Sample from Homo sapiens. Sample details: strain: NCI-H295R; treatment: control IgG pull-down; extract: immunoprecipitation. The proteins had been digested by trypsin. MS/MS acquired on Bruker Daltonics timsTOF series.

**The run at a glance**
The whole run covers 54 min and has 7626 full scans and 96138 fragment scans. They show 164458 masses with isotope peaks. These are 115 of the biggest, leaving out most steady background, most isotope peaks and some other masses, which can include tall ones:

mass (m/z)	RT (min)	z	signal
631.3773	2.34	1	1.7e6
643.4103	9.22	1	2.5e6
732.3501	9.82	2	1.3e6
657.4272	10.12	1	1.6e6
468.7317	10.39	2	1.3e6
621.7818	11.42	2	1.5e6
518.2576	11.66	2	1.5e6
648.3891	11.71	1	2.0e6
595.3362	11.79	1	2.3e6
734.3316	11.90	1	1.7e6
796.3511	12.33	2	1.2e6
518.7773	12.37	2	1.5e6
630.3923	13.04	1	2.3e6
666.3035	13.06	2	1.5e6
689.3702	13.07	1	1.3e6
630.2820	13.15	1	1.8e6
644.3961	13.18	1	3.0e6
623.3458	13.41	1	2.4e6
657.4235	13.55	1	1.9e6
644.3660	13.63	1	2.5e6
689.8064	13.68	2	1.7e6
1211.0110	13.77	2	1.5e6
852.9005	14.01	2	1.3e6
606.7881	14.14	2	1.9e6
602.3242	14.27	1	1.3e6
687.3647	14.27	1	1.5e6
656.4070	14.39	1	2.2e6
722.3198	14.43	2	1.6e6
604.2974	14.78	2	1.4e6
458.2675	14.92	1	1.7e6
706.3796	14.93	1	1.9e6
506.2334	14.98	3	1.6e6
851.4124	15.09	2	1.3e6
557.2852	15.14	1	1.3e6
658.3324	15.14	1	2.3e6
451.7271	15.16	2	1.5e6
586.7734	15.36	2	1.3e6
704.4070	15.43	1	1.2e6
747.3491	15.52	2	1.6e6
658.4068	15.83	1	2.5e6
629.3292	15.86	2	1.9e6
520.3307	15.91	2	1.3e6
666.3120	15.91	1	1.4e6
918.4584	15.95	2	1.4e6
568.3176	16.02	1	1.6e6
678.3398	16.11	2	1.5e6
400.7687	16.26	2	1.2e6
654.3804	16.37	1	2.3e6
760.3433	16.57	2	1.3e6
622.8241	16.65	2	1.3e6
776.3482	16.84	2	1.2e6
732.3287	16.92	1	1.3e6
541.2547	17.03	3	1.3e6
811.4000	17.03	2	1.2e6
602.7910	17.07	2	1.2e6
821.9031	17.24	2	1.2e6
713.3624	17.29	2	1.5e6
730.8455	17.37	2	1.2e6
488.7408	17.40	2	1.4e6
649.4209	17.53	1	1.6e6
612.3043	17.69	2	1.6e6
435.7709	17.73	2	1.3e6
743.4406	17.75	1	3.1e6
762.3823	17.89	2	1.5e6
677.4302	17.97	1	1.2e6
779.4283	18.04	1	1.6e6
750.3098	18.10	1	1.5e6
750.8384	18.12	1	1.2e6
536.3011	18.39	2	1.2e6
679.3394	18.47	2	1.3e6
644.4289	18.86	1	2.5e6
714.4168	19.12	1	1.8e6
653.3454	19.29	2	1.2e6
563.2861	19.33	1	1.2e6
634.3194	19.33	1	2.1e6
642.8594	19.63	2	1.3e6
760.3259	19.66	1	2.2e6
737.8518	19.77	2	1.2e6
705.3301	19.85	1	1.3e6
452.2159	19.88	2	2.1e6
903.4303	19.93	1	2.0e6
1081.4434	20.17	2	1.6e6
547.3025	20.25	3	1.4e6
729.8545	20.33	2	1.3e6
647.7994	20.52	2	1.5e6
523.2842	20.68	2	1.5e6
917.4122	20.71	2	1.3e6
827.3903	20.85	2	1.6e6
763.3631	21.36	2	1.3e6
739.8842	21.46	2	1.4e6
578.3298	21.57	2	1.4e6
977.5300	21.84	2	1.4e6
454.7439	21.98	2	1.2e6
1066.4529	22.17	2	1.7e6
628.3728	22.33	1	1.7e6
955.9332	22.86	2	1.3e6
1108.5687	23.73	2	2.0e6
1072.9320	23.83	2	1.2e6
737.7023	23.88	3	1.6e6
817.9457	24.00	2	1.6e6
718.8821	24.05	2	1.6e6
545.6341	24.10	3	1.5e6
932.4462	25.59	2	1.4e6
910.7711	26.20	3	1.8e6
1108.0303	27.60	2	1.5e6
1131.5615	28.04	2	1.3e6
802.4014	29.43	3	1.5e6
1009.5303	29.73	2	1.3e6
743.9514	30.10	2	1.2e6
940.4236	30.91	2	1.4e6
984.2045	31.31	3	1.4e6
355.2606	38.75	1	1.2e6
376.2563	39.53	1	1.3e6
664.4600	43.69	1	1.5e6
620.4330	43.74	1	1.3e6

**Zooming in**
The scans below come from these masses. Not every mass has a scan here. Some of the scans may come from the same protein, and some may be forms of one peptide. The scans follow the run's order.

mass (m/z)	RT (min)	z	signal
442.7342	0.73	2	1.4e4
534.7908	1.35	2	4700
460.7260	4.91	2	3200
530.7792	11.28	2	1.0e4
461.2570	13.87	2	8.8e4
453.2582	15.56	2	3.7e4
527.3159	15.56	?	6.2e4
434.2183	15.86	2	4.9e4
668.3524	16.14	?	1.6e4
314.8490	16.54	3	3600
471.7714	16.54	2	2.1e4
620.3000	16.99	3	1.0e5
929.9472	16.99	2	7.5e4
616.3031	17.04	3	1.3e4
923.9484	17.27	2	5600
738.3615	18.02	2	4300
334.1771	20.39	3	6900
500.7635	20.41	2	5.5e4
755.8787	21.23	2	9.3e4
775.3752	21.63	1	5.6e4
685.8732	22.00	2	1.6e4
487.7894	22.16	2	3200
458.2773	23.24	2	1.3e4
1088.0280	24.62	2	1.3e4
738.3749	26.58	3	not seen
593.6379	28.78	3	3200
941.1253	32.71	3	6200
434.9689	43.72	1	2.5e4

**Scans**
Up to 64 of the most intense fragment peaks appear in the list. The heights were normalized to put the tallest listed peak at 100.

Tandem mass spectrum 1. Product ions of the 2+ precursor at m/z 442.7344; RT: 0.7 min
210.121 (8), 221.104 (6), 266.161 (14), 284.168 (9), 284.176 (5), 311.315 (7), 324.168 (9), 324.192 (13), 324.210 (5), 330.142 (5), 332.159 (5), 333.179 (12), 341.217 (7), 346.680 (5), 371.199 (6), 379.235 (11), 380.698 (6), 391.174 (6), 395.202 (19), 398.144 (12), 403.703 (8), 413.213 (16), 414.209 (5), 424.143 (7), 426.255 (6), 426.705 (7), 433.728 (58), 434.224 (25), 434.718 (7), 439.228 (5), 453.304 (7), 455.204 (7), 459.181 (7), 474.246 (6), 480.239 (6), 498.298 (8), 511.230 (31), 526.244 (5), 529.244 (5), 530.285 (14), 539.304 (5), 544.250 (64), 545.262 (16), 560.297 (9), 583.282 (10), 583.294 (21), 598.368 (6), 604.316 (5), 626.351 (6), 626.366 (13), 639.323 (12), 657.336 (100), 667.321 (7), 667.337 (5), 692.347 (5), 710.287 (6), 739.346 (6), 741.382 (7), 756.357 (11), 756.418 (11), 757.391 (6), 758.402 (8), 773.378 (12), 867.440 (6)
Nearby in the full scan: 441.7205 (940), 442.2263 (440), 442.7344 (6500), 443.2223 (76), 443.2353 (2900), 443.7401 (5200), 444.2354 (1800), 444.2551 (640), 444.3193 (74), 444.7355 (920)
Match: QVLMEHK
Reliability: 0.99
Not ruled out: none
Annotation:
y2 284.176
y3 413.213
y4 544.250
y5 657.336
y6 756.418
b3 341.217
y2-H2O 266.161
y3-H2O 395.202
y4-H2O 526.244
y5-H2O 639.323
b2-H2O 210.121
b3-NH3 324.192
b5-H2O 583.294
precursor-H2O 2+ 433.728
precursor-NH3 2+ 434.224
LMEH internal 511.230

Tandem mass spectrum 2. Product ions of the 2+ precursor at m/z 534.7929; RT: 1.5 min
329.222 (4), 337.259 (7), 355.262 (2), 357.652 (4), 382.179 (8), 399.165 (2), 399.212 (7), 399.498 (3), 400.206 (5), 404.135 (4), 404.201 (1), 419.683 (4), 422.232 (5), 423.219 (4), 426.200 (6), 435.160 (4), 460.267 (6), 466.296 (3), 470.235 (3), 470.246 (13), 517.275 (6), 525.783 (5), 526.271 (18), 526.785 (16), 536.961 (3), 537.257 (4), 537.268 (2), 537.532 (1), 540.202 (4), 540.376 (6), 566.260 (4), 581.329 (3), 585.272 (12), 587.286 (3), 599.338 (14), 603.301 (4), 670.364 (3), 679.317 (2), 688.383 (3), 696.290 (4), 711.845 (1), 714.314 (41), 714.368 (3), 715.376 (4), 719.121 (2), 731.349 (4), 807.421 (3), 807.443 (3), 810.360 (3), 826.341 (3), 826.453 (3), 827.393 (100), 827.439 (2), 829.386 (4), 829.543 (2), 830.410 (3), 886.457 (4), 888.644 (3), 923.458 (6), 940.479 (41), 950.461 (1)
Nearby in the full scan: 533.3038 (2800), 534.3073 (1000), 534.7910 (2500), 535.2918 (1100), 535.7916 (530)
Match: KILEDAHSR
Reliability: 0.99
Not ruled out: none
Annotation:
y3 399.212
y4 470.246
y5 585.272
y6 714.314
y7 827.393
y8 940.479
b5 599.338
b6 670.364
b7 807.443
y3-NH3 382.179
y7-NH3 810.360
y8-NH3 923.458
b3-H2O 337.259
b4-H2O 466.296
b5-H2O 581.329
precursor-H2O 2+ 525.783
precursor-NH3 2+ 526.271

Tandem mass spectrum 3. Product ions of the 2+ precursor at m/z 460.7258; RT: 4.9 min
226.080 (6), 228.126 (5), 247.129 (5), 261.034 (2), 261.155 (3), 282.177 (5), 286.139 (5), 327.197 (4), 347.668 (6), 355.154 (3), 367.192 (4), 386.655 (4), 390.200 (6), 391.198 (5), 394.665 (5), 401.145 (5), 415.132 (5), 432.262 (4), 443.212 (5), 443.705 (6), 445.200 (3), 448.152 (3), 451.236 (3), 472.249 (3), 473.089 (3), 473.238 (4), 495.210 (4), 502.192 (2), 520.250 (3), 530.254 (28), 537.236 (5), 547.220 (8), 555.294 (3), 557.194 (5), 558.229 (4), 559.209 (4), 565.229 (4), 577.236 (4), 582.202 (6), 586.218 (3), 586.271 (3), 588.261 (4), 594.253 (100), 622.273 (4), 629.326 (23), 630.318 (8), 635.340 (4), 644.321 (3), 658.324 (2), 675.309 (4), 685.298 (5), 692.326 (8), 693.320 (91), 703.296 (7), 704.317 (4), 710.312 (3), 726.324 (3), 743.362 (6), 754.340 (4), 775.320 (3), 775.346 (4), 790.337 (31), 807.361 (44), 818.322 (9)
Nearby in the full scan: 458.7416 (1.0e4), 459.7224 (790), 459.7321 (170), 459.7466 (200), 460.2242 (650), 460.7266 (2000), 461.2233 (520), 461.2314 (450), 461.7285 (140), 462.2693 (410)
Match: LNVGM(ox)ENK
Reliability: 0.99
Not ruled out: none
Annotation:
y2 261.155
y3 390.200
y4 537.236
y5 594.253
y6 693.320
y7 807.361
b3 327.197
y5-CH4SO 530.254
y5-NH3 577.236
y6-CH4SO 629.326
y6-H2O 675.309
y7-CH4SO 743.362
y7-NH3 790.337
b4-NH3 367.192

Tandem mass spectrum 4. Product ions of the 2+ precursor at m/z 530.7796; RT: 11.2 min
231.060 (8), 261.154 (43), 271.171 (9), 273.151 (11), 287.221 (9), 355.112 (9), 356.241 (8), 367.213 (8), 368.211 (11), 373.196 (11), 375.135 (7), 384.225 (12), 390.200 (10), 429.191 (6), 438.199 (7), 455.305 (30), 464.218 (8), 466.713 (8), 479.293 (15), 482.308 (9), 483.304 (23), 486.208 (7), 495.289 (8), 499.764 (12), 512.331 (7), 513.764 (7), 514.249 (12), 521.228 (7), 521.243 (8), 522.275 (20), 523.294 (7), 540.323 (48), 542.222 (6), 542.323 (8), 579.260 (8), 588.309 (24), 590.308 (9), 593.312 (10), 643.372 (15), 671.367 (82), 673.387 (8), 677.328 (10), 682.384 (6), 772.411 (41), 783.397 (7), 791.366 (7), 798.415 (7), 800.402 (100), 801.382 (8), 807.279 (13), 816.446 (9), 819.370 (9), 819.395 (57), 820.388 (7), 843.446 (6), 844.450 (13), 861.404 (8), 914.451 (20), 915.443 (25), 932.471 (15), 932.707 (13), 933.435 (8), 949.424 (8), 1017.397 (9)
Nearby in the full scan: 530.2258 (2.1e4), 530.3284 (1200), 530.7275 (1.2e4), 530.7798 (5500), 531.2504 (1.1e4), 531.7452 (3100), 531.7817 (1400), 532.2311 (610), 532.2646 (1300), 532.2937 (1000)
Against scan 3, this peptide measures about 140.11 Da heavier. The peaks in common include scan 3's y2 and y3. Shifted by that mass: scan 3's y4 to 677.328 (y6 here).
Match: RLNVGMENK
Reliability: 0.99
Not ruled out: none
Annotation:
y2 261.154
y3 390.200
y4 521.243
y6 677.328
y7 791.366
b4 483.304
b5 540.323
b6 671.367
b7 800.402
b8 914.451
b3-NH3 367.213
b5-NH3 523.294
b7-NH3 783.397
a3 356.241
a4 455.305
a5 512.331
a6 643.372
a7 772.411
precursor-NH3 2+ 522.275
MEN internal 375.135
LNVG internal 384.225

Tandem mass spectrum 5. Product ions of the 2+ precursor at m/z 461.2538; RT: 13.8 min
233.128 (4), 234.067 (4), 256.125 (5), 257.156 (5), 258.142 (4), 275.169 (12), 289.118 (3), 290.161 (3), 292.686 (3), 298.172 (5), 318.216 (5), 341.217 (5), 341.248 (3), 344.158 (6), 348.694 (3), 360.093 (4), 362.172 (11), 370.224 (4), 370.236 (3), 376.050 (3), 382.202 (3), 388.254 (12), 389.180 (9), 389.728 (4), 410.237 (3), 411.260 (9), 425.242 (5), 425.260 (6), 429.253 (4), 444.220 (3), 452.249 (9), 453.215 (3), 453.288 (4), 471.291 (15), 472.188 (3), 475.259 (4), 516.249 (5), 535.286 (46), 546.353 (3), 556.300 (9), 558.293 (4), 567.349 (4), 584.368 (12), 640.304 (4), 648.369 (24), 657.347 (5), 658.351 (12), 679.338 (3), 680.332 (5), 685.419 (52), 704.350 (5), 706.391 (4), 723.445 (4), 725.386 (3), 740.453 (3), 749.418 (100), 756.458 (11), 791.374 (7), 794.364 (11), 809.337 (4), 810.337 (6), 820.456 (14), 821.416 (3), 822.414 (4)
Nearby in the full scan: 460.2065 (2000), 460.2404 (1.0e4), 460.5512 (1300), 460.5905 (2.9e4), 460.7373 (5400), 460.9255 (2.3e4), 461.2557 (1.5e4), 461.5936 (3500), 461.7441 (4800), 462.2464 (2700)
Match: TATIM(ox)IQK
Reliability: 0.99
Not ruled out: none
Annotation:
y2 275.169
y3 388.254
y4 535.286
y5 648.369
y6 749.418
y7 820.456
y2-NH3 258.142
y4-CH4SO 471.291
y6-CH4SO 685.419
y7-CH4SO 756.458
b3-H2O 256.125
b5-H2O 516.249
precursor-CH4SO 2+ 429.253
precursor-H2O 2+ 452.249
TIM(ox) internal 362.172
M(ox)IQ internal 389.180

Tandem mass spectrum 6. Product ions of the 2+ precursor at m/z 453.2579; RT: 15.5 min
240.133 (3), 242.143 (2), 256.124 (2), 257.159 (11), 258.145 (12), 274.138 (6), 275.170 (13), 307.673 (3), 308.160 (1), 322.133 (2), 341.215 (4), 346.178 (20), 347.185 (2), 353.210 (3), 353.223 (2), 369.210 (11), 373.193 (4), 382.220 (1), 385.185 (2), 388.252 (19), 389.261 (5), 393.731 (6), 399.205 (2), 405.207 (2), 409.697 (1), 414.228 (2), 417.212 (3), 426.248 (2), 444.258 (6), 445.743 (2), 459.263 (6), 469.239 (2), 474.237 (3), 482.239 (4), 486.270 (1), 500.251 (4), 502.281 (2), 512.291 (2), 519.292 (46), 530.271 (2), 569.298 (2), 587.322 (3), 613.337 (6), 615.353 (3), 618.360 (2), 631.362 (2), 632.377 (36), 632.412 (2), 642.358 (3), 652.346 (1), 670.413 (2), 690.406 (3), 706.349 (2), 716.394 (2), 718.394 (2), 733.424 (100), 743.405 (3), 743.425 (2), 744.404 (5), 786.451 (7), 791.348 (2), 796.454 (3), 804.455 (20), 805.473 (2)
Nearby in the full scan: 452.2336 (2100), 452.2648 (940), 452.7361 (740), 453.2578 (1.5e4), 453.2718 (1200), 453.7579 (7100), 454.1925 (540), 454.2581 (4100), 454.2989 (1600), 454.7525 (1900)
Against scan 5, this peptide measures about 15.99 Da lighter. Recurring here: scan 5's y2 and y3. Shifted by that mass: scan 5's y4 to 519.292, y5 to 632.377, y6 to 733.424, y7 to 804.455.
Match: TATIMIQK
Reliability: 0.99
Not ruled out: none
Annotation:
y2 275.170
y3 388.252
y4 519.292
y5 632.377
y6 733.424
y7 804.455
b3 274.138
y2-H2O 257.159
y2-NH3 258.145
y5-NH3 615.353
y6-NH3 716.394
y7-H2O 786.451
y7-H2O 2+ 393.731
b4-H2O 369.210
b5-H2O 500.251
b6-H2O 613.337
TIM internal 346.178
ATIM internal 417.212
TIMI internal 459.263
IMIQ internal 486.270

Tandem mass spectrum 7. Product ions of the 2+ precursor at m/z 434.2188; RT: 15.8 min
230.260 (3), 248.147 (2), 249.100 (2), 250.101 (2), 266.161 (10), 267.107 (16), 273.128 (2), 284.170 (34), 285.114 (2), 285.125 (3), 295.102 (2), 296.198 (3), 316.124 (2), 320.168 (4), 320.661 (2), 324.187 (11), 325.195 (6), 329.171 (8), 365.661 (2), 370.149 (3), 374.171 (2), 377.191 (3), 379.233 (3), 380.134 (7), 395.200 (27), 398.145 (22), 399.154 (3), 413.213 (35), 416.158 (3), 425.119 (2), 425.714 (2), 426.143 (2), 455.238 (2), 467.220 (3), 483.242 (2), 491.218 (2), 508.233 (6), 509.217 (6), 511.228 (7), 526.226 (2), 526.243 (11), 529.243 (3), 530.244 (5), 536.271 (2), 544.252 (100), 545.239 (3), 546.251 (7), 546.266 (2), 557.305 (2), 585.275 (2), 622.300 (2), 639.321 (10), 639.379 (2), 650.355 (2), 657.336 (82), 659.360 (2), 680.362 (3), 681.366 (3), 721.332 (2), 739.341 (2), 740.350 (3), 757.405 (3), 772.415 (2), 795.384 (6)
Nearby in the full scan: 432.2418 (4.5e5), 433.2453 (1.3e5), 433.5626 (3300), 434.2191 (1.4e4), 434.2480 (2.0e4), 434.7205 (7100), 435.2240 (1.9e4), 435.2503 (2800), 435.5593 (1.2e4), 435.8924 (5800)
Against scan 1, the neutral mass is about 17.03 Da lighter. The peaks in common include scan 1's y2, y3, y4 and y5. Shifted by that mass: scan 1's b3 to 324.187.
Match: (pyro)-QVLMEHK
Reliability: 0.98
Not ruled out: none
Annotation:
y2 284.170
y3 413.213
y4 544.252
y5 657.336
y5 2+ 329.171
b3 324.187
b6 721.332
y2-H2O 266.161
y3-H2O 395.200
y4-H2O 526.243
y5-H2O 639.321
y5-H2O 2+ 320.168
y5-NH3 2+ 320.661
a3 296.198
EH internal 267.107
LME internal 374.171
MEH-H2O internal 380.134
MEH internal 398.145
LMEH internal 511.228

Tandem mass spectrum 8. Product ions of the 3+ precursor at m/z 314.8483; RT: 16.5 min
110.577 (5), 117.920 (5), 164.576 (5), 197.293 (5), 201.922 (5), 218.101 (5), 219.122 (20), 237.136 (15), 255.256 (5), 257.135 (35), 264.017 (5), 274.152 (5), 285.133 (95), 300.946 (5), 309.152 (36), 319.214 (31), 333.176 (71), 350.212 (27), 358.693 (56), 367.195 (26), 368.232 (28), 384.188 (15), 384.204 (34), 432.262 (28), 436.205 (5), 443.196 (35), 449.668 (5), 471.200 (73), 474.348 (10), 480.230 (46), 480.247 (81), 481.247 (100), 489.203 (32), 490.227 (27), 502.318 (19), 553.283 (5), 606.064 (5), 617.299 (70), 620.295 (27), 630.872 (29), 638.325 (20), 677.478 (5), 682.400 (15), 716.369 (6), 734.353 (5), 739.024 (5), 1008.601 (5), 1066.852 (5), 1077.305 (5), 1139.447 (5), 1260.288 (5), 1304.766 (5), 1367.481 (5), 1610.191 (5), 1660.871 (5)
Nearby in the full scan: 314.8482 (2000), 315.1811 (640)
Match: IIVHFADK
Reliability: 0.95
Not ruled out: none
Annotation:
y3 333.176
y4 480.247
y5 617.299
y5 2+ 309.152
y6 716.369
y6 2+ 358.693
VHF internal 384.204
HFAD internal 471.200

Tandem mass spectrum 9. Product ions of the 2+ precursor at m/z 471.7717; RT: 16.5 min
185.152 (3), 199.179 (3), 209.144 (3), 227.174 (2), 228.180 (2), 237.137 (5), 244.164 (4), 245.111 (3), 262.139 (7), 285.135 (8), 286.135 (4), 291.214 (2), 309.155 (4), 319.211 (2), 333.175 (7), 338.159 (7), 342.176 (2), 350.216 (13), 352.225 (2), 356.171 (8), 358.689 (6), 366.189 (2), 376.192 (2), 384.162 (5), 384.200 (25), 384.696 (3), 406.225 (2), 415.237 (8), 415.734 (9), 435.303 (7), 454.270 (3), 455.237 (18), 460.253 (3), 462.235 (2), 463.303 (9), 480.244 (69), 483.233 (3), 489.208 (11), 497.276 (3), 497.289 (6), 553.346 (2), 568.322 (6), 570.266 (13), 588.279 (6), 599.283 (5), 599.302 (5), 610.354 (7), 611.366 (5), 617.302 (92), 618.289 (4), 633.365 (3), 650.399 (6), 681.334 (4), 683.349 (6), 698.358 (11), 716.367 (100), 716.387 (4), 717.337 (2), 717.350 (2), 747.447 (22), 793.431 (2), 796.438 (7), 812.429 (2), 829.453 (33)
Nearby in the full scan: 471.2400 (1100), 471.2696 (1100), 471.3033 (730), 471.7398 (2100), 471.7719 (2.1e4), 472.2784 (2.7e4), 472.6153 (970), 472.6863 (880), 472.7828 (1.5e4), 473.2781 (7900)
Same neutral mass as scan 8, in a different charge state and at about the same time. The peaks in common include scan 8's y3, y4, y5, y5 2+, y6 and y6 2+.
Match: IIVHFADK
Reliability: 0.99
Not ruled out: none
Annotation:
y2 262.139
y3 333.175
y4 480.244
y5 617.302
y5 2+ 309.155
y6 716.367
y6 2+ 358.689
y7 829.453
b2 227.174
b4 463.303
b7 796.438
y2-NH3 245.111
y4-H2O 462.235
y6-H2O 698.358
y7-NH3 812.429
y7-H2O 2+ 406.225
a2 199.179
a4 435.303
HF internal 285.135
IVH internal 350.216
HFA internal 356.171
VHF internal 384.200
VHFA internal 455.237
IVHF internal 497.289

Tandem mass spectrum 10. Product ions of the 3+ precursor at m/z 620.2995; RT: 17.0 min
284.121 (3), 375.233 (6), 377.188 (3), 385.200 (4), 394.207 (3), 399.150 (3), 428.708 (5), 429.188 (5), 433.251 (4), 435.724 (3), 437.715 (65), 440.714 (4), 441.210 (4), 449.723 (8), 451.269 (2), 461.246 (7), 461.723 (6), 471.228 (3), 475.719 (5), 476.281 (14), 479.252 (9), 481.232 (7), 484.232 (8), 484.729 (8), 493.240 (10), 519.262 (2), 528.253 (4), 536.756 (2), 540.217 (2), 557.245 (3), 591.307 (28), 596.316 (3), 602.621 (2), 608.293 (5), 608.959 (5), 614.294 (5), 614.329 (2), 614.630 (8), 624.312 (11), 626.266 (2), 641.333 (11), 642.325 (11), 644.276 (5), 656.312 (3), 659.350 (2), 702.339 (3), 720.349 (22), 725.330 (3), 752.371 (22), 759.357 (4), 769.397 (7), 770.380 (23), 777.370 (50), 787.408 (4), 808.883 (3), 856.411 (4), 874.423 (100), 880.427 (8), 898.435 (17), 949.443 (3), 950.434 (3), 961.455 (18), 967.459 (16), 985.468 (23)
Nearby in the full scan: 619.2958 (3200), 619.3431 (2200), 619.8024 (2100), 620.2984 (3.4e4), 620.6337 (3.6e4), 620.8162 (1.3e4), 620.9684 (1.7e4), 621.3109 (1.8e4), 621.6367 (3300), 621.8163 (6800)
Match: ELVHYQQSPGEDTSLR
Reliability: 0.99
Not ruled out: none
Annotation:
y3 375.233
y4 476.281
y5 591.307
y6 720.349
y7 777.370
y8 874.423
y8 2+ 437.715
y9 961.455
y9 2+ 481.232
y14 2+ 808.883
b5 642.325
b6 770.380
b7 898.435
b7 2+ 449.723
b8 985.468
b8 2+ 493.240
y6-H2O 702.339
y8-H2O 856.411
y8-H2O 2+ 428.708
b4-H2O 461.246
b5-H2O 624.312
b6-H2O 752.371
b7-H2O 880.427
b7-H2O 2+ 440.714
b7-NH3 2+ 441.210
b8-H2O 967.459
b8-H2O 2+ 484.232
b8-NH3 2+ 484.729
a5 614.329
precursor-H2O 3+ 614.294
precursor-NH3 3+ 614.630
PGE internal 284.121
PGED internal 399.150
HYQ internal 429.188
VHYQ internal 528.253
HYQQ internal 557.245

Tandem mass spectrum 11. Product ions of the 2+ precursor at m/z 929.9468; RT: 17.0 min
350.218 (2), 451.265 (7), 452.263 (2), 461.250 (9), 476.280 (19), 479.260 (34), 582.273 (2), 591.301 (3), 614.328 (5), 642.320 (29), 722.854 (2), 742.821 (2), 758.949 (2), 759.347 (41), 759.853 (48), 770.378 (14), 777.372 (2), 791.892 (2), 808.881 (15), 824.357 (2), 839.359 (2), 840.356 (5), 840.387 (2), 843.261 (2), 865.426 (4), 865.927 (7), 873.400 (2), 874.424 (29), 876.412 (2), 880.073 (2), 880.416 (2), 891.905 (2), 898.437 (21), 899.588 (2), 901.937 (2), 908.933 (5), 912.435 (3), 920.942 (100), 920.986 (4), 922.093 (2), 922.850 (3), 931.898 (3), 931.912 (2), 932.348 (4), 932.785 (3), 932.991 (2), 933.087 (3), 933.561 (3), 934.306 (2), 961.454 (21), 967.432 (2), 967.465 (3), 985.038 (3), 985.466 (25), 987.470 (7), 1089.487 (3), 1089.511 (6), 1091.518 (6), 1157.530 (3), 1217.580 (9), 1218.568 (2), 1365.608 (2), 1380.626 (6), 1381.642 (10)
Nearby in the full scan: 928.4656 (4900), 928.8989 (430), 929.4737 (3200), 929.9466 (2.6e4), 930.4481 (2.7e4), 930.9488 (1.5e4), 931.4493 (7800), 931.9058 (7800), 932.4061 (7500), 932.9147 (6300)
The same neutral mass as scan 10, in a different charge state and at about the same time. Shared peaks include that scan's b7, b8, y4, y5, y7, y8, y9 and y14 2+.
Match: ELVHYQQSPGEDTSLR
Reliability: 0.99
Not ruled out: none
Annotation:
y4 476.280
y5 591.301
y7 777.372
y8 874.424
y9 961.454
y10 1089.511
y11 1217.580
y12 1380.626
y13 2+ 759.347
y14 2+ 808.881
y15 2+ 865.426
b4 479.260
b5 642.320
b6 770.378
b7 898.437
b8 985.466
b4-H2O 461.250
b7-H2O 880.416
b8-H2O 967.465
b12-H2O 1365.608
a4 451.265
a5 614.328
precursor-H2O 2+ 920.942
LVH internal 350.218
y13 2+ 13C 759.853
y15 2+ 13C 865.927

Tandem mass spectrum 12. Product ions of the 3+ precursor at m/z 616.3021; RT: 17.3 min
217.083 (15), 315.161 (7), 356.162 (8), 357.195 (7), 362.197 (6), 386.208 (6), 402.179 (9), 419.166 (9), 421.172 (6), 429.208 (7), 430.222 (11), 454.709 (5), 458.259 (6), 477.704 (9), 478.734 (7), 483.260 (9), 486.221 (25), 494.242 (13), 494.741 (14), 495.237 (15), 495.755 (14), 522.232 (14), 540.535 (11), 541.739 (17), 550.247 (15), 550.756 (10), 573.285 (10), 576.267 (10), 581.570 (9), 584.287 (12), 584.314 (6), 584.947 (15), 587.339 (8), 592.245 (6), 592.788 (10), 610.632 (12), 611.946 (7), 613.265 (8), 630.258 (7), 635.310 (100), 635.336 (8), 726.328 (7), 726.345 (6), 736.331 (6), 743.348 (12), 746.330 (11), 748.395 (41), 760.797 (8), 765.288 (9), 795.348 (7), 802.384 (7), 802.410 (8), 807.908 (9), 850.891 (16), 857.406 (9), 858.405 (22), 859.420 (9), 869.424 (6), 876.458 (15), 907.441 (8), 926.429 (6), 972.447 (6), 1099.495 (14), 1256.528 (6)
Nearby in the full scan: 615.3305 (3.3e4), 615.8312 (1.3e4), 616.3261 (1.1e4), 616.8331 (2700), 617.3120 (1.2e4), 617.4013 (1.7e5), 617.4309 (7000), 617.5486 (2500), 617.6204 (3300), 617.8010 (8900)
Match: DEKEQLNNQILC(cam)QSK
Reliability: 0.99
Not ruled out: none
Annotation:
y3 362.197
y4 522.232
y5 635.310
y6 748.395
y7 876.458
y8 2+ 495.755
b5 630.258
b6 743.348
b7 857.406
b7 2+ 429.208
b8 2+ 486.221
b9 1099.495
b9 2+ 550.247
b14 2+ 850.891
y7-NH3 859.420
y7-NH3 2+ 430.222
b6-NH3 726.328
b8-NH3 2+ 477.704
b9-NH3 2+ 541.739
a2 217.083
precursor-NH3 3+ 610.632
LC(cam)Q internal 402.179

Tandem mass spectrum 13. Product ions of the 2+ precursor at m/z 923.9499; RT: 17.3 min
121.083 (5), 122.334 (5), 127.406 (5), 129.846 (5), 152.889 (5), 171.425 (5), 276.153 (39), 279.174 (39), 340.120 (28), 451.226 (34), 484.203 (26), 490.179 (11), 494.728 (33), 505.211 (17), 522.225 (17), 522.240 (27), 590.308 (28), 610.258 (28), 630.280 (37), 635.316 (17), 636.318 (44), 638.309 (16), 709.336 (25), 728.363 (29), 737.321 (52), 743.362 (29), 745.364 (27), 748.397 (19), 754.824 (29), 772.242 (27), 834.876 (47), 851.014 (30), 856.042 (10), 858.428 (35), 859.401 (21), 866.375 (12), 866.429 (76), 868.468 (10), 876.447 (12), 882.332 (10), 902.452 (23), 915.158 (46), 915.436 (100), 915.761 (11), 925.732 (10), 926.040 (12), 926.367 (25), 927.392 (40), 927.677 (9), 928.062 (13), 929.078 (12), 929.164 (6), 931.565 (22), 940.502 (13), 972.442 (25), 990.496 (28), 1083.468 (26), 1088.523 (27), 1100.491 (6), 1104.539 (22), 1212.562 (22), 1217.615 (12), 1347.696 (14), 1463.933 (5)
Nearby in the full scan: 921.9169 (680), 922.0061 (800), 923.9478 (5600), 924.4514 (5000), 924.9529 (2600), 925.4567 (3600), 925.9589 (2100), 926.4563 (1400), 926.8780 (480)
The same neutral mass as scan 12, in a different charge state and at about the same time. The peaks in common include that scan's b6, y4, y5, y6 and y7.
Match: DEKEQLNNQILC(cam)QSK
Reliability: 0.99
Not ruled out: none
Annotation:
y4 522.240
y5 635.316
y6 748.397
y7 876.447
y8 990.496
y9 1104.539
y10 1217.615
y14 2+ 866.429
b5 630.280
b6 743.362
b10 1212.562
y4-NH3 505.211
y7-H2O 858.428
b4-H2O 484.203
precursor-NH3 2+ 915.436

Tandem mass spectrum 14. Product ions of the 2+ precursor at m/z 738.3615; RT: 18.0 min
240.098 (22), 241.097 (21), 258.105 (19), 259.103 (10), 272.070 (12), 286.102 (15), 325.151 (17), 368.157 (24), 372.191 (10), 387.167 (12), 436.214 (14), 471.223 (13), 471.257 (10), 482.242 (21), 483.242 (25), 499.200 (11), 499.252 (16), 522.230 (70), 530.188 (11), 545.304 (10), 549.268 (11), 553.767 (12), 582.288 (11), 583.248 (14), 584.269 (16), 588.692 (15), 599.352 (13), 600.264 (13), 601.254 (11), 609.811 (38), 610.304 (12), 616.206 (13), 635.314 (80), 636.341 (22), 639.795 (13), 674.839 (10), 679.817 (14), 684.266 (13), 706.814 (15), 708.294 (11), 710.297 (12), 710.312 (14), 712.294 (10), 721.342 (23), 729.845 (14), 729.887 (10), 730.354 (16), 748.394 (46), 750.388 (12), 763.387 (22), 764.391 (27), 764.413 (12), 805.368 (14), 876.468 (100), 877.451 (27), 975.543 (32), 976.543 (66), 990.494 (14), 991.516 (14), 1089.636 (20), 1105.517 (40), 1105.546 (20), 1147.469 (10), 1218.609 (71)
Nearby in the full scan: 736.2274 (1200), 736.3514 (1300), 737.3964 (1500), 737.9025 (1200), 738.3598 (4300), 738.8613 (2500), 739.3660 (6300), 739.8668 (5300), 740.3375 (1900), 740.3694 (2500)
Relative to scan 12, this peptide measures about 371.18 Da lighter. Recurring here: that scan's y4, y5, y6 and y7.
Match: EQLN(deam)NQILC(cam)QSK
Reliability: 0.90
Not ruled out: EQLNN(deam)QILC(cam)QSK 0.05
Annotation (top candidate):
y4 522.230
y5 635.314
y6 748.394
y7 876.468
y8 990.494
y9 1105.517
y10 1218.609
y10 2+ 609.811
b2 258.105
b5 600.264
b2-H2O 240.098
b6-H2O 710.312
precursor-NH3 2+ 729.845

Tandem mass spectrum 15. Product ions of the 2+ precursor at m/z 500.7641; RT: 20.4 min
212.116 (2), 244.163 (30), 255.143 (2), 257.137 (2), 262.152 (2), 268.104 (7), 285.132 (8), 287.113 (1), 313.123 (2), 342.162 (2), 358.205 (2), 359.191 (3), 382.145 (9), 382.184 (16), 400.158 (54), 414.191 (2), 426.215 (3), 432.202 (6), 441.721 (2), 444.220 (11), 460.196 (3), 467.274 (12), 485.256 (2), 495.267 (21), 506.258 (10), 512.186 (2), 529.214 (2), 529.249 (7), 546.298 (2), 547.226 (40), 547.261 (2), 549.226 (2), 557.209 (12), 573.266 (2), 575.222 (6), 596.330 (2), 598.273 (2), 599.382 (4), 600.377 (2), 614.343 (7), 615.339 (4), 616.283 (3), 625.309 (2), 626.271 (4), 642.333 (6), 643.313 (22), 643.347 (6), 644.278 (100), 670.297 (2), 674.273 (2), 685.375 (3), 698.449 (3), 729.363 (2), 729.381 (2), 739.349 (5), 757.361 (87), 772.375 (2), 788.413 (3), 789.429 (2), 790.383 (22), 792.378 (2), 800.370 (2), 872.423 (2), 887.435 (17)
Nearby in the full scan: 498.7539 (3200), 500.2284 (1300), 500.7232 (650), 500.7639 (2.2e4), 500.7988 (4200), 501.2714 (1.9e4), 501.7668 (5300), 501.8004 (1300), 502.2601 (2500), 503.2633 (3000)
Match: LPFHFDPK
Reliability: 0.99
Not ruled out: none
Annotation:
y2 244.163
y3 359.191
y4 506.258
y5 643.313
y6 790.383
y7 887.435
y7 2+ 444.220
b3 358.205
b4 495.267
b5 642.333
b6 757.361
y3-NH3 342.162
y5-H2O 625.309
y6-H2O 772.375
b6-H2O 739.349
a4 467.274
a5 614.343
a6 729.363
PFH internal 382.184
HFD internal 400.158
FHF internal 432.202
PFHF internal 529.249
FHFD internal 547.226
PFHFD internal 644.278

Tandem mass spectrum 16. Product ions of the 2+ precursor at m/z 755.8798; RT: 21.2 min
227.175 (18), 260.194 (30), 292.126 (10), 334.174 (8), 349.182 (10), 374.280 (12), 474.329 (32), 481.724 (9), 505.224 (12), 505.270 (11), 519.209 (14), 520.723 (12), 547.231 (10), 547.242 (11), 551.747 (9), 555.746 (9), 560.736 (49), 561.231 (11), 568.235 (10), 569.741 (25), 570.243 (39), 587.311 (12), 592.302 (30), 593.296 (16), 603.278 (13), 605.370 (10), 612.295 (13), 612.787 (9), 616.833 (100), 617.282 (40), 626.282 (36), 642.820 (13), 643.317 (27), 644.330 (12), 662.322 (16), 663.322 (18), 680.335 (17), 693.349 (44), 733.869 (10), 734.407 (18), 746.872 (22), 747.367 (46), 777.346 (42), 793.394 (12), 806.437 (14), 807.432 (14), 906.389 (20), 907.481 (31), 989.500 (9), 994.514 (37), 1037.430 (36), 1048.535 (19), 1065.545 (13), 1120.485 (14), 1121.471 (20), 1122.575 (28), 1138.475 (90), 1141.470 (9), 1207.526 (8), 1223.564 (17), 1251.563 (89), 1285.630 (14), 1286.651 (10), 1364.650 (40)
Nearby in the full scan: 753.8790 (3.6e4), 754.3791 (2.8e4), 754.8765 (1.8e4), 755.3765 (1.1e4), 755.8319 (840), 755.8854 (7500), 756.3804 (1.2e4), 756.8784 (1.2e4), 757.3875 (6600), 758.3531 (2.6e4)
Match: YDNLRDEMTIIK
Reliability: 0.99
Not ruled out: none
Annotation:
y2 260.194
y4 474.329
y5 605.370
y6 734.407
y10 2+ 616.833
b5 662.322
b6 777.346
b7 906.389
b8 1037.430
b9 1138.475
b9 2+ 569.741
b10 1251.563
b10 2+ 626.282
b11 1364.650
b9-H2O 2+ 560.736
b9-NH3 2+ 561.231
b10-H2O 2+ 617.282
a10 1223.564
precursor-H2O 2+ 746.872
precursor-NH3 2+ 747.367
II internal 227.175

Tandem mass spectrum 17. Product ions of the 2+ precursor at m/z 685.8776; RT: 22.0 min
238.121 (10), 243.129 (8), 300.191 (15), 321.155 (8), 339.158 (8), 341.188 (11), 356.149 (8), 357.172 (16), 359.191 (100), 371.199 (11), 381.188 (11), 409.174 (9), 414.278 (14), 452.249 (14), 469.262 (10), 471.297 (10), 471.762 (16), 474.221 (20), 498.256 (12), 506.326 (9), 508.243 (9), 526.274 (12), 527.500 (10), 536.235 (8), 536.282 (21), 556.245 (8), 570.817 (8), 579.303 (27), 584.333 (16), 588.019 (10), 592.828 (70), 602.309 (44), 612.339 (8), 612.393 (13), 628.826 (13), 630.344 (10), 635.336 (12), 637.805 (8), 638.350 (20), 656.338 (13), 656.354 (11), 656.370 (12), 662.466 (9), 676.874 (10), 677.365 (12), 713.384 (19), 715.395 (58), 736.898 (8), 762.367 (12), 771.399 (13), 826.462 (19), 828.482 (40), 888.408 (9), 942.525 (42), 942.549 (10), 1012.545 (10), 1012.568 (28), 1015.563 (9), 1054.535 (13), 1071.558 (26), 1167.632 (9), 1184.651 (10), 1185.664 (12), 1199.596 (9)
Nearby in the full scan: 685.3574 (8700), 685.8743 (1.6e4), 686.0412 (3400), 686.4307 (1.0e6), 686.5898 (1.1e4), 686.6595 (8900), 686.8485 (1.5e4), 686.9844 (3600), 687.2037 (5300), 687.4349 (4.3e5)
Match: SVLENLIKDPDK
Reliability: 0.99
Not ruled out: none
Annotation:
y3 359.191
y4 474.221
y5 602.309
y6 715.395
y7 828.482
y8 942.525
y8 2+ 471.762
y9 1071.558
y9 2+ 536.282
y10 1184.651
y10 2+ 592.828
b3 300.191
b6 656.354
b9 1012.568
y3-H2O 341.188
y9-NH3 1054.535
y10-NH3 1167.632
b6-H2O 638.350
precursor-H2O 2+ 676.874
precursor-NH3 2+ 677.365
y10 13C 1185.664

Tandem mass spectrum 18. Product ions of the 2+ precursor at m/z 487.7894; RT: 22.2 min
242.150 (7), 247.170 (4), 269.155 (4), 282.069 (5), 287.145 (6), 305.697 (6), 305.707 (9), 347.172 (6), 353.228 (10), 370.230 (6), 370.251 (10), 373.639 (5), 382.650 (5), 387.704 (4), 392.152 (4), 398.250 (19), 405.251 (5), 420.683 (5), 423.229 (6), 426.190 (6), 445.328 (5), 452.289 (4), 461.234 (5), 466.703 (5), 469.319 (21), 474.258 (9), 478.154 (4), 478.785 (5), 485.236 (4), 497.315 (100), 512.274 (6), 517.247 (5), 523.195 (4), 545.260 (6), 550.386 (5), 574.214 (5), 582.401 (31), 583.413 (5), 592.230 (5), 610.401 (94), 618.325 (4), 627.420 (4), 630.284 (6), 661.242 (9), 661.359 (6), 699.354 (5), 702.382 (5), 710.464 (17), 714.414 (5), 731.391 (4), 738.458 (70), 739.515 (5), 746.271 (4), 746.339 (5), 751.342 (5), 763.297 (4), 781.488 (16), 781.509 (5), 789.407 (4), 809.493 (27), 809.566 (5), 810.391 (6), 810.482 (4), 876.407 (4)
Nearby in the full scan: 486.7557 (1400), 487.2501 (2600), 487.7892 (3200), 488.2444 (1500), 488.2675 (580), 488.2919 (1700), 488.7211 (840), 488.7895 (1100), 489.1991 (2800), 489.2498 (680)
Match: RAAVVIQAF
Reliability: 0.95
Not ruled out: none
Annotation:
b4 398.250
b5 497.315
b6 610.401
b6 2+ 305.707
b7 738.458
b8 809.493
b8 2+ 405.251
y3-H2O 347.172
y4-NH3 461.234
a4 370.251
a5 469.319
a7 710.464
precursor-H2O 2+ 478.785
IQ internal 242.150

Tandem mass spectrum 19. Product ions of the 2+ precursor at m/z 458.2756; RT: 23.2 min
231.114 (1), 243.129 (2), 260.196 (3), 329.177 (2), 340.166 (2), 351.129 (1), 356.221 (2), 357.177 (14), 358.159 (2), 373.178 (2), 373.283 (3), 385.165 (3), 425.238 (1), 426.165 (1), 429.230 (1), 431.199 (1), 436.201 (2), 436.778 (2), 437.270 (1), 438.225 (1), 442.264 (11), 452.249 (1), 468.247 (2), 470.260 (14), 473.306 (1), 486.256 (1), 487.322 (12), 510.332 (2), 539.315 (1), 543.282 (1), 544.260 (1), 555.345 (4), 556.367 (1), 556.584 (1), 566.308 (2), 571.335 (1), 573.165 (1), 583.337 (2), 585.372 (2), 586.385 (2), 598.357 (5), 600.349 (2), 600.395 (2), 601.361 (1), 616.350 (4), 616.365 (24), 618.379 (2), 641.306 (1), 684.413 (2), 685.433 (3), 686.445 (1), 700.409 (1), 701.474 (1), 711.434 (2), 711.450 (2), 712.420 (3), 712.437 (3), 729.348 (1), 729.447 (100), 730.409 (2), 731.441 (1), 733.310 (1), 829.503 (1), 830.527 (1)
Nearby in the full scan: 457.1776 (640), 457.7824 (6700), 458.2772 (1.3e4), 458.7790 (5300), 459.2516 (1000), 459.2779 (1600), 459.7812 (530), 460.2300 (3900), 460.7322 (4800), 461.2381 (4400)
Compared with scan 17, the neutral mass is about 455.20 Da lighter. Shifted by that mass: that scan's y6 to 260.196 (y2 here), y7 to 373.283 (y3 here), y8 to 487.322 (y4 here), y9 to 616.365 (y5 here), y10 to 729.447 (y6 here).
Match: SVLENLIK
Reliability: 0.99
Not ruled out: none
Annotation:
y2 260.196
y3 373.283
y4 487.322
y5 616.365
y6 729.447
b4 429.230
y5-H2O 598.357
y6-H2O 711.434
y6-NH3 712.420
y6-H2O 2+ 356.221
LEN internal 357.177
LENL internal 470.260

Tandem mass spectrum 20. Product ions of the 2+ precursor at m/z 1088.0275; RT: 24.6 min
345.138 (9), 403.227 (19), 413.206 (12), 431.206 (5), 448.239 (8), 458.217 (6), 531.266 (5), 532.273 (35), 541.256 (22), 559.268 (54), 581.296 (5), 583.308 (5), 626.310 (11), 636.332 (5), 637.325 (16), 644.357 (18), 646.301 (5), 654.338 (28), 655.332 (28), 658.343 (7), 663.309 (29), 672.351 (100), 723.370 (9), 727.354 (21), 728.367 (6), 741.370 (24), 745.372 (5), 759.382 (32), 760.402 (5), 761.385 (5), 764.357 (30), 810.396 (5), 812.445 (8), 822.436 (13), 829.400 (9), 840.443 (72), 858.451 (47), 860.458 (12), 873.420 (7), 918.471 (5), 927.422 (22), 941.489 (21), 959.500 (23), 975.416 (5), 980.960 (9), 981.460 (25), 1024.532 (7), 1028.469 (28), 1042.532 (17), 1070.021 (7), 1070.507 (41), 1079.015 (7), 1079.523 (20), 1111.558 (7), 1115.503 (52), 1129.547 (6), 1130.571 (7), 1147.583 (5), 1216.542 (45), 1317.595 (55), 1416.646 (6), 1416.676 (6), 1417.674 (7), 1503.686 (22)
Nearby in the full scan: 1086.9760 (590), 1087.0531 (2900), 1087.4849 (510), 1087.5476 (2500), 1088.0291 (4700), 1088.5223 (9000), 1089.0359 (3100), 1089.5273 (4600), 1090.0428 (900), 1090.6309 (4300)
Match: TLSEQLSVTTSTYTMEVER
Reliability: 0.99
Not ruled out: none
Annotation:
y3 403.227
y4 532.273
y5 663.309
y6 764.357
y7 927.422
y8 1028.469
y9 1115.503
y10 1216.542
y11 1317.595
y12 1416.676
y13 1503.686
y17 2+ 980.960
b4 431.206
b5 559.268
b6 672.351
b7 759.382
b8 858.451
b9 959.500
b11 1147.583
b4-H2O 413.206
b5-H2O 541.256
b6-H2O 654.338
b6-NH3 655.332
b7-H2O 741.370
b8-H2O 840.443
b9-H2O 941.489
b10-H2O 1042.532
b11-H2O 1129.547
b11-NH3 1130.571
a6 644.357
precursor-H2O 2+ 1079.015
precursor-NH3 2+ 1079.523
SEQ internal 345.138
y12 13C 1417.674

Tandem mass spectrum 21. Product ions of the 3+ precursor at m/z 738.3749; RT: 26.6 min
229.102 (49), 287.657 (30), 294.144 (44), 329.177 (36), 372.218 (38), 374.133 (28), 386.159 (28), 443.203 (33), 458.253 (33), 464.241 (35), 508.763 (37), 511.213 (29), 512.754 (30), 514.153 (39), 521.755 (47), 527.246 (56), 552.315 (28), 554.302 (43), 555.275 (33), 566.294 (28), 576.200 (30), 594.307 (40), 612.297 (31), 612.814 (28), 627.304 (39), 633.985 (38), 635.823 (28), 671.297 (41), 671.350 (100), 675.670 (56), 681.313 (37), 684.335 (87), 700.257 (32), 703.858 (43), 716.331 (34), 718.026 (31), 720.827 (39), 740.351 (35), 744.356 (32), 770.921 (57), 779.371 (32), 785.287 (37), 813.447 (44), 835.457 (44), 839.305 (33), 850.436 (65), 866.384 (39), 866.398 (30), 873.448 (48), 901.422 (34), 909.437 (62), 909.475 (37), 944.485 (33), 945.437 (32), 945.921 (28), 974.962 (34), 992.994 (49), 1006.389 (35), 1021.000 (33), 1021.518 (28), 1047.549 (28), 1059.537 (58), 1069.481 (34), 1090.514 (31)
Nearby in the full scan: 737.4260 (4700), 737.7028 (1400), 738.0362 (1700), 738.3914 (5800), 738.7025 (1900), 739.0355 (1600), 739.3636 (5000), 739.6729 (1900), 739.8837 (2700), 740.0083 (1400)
Match: TSLHLLM(ox)ETLNATTPHYVR
Reliability: 0.90
Not ruled out: none
Annotation:
y4 2+ 287.657
y5 671.350
y7 873.448
y8 944.485
b5 552.315
b9 2+ 521.755
y8-NH3 2+ 464.241
y18-H2O 2+ 1047.549
b9-H2O 2+ 512.754

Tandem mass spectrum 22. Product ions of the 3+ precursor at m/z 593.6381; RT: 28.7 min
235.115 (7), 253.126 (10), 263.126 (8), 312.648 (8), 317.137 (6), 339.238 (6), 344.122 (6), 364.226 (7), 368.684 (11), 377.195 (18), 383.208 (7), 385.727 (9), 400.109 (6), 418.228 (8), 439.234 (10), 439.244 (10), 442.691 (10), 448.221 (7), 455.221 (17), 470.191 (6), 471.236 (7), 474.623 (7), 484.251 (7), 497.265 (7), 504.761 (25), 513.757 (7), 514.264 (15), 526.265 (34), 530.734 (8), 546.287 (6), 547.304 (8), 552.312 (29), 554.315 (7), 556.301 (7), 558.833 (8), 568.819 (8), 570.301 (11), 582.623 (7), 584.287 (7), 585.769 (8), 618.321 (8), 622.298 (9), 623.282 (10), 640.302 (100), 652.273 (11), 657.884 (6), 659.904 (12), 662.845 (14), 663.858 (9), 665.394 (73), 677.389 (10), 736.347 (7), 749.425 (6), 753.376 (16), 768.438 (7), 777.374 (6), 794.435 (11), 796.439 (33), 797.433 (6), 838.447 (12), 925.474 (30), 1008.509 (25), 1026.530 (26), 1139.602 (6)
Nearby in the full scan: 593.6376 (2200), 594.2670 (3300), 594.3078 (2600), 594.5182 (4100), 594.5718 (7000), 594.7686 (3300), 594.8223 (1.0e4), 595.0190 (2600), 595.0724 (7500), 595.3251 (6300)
Match: TSLHLLMETLNATTPH
Reliability: 0.99
Not ruled out: none
Annotation:
y2 253.126
y4 455.221
y5 526.265
y6 640.302
y7 753.376
y7 2+ 377.195
b4 439.234
b5 552.312
b6 665.394
b7 796.439
b8 925.474
b9 1026.530
b9 2+ 513.757
b10 1139.602
b10 2+ 570.301
b12 2+ 662.845
y6-H2O 622.298
y6-NH3 623.282
y7-NH3 736.347
y7-NH3 2+ 368.684
b9-H2O 1008.509
b9-H2O 2+ 504.761
b11-H2O 2+ 618.321
a7 768.438

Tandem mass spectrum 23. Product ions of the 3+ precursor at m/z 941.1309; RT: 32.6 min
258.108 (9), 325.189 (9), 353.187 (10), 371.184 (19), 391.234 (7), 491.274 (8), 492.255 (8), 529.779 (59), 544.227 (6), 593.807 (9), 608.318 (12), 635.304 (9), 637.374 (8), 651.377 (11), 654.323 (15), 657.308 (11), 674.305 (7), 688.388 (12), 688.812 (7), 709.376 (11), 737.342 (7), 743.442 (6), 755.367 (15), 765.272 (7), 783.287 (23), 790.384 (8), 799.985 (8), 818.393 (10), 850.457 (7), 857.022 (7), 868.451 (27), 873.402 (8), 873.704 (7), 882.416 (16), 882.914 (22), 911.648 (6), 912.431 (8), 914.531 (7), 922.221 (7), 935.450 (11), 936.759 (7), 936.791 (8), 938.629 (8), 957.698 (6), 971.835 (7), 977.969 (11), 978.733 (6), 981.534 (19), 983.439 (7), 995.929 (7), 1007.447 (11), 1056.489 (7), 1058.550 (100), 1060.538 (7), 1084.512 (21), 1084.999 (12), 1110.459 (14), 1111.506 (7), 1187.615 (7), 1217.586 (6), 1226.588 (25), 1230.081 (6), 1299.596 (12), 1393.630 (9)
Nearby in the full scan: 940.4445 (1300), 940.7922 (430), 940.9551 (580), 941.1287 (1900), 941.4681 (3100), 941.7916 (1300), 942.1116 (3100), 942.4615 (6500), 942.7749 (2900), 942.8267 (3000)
Match: EQIPWTLIDFYDNQPC(cam)IDLIEAK
Reliability: 0.90
Not ruled out: none
Annotation:
y6 688.388
y9 1058.550
y9 2+ 529.779
y10 2+ 593.807
b2 258.108
b5 654.323
b6 755.367
b7 868.451
b8 981.534
y20-NH3 2+ 1217.586
precursor-NH3 3+ 935.450

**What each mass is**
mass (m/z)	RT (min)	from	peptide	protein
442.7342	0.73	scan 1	QVLMEHK	MYO5B
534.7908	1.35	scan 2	KILEDAHSR	MYO5B
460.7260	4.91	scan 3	LNVGM(ox)ENK	MYO5B
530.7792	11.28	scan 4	RLNVGMENK	MYO5B
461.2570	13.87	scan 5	TATIM(ox)IQK	MYO5B
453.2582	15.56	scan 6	TATIMIQK	MYO5B
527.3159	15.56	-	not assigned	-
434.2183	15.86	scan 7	(pyro)-QVLMEHK	MYO5B
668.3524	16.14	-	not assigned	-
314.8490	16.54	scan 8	IIVHFADK	MYO5B
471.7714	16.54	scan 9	IIVHFADK	MYO5B
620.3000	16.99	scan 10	ELVHYQQSPGEDTSLR	MYO5B
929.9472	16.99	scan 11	ELVHYQQSPGEDTSLR	MYO5B
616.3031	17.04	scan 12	DEKEQLNNQILC(cam)QSK	MYO5B
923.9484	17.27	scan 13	DEKEQLNNQILC(cam)QSK	MYO5B
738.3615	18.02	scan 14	EQLN(deam)NQILC(cam)QSK (site uncertain)	MYO5B
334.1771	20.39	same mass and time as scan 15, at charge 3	LPFHFDPK	MYO5B
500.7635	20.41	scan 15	LPFHFDPK	MYO5B
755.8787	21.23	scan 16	YDNLRDEMTIIK	MYO5B
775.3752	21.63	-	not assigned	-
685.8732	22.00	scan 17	SVLENLIKDPDK	MYO5B
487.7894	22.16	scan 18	RAAVVIQAF	MYO5B
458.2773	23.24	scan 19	SVLENLIK	MYO5B
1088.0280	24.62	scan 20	TLSEQLSVTTSTYTMEVER	MYO5B
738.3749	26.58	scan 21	TSLHLLM(ox)ETLNATTPHYVR	MYO5B
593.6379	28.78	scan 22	TSLHLLMETLNATTPH	MYO5B
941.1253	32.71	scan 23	EQIPWTLIDFYDNQPC(cam)IDLIEAK	MYO5B
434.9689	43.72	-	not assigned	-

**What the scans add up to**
- Scans 1, 2, 3, 4, 5, 6, 7, 8, 9, 10, 11, 12, 13, 14, 15, 16, 17, 18, 19, 20, 21, 22 and 23: 18 peptides of Unconventional myosin-Vb (MYO5B, Q9ULV0). These scans cover residues 481-503, 549-556, 638-656, 665-672, 727-738, 766-773, 837-845, 857-863, 918-926, 943-961, 965-980, 1000-1008, 1029-1043 and 1081-1092 of its 1848 residues.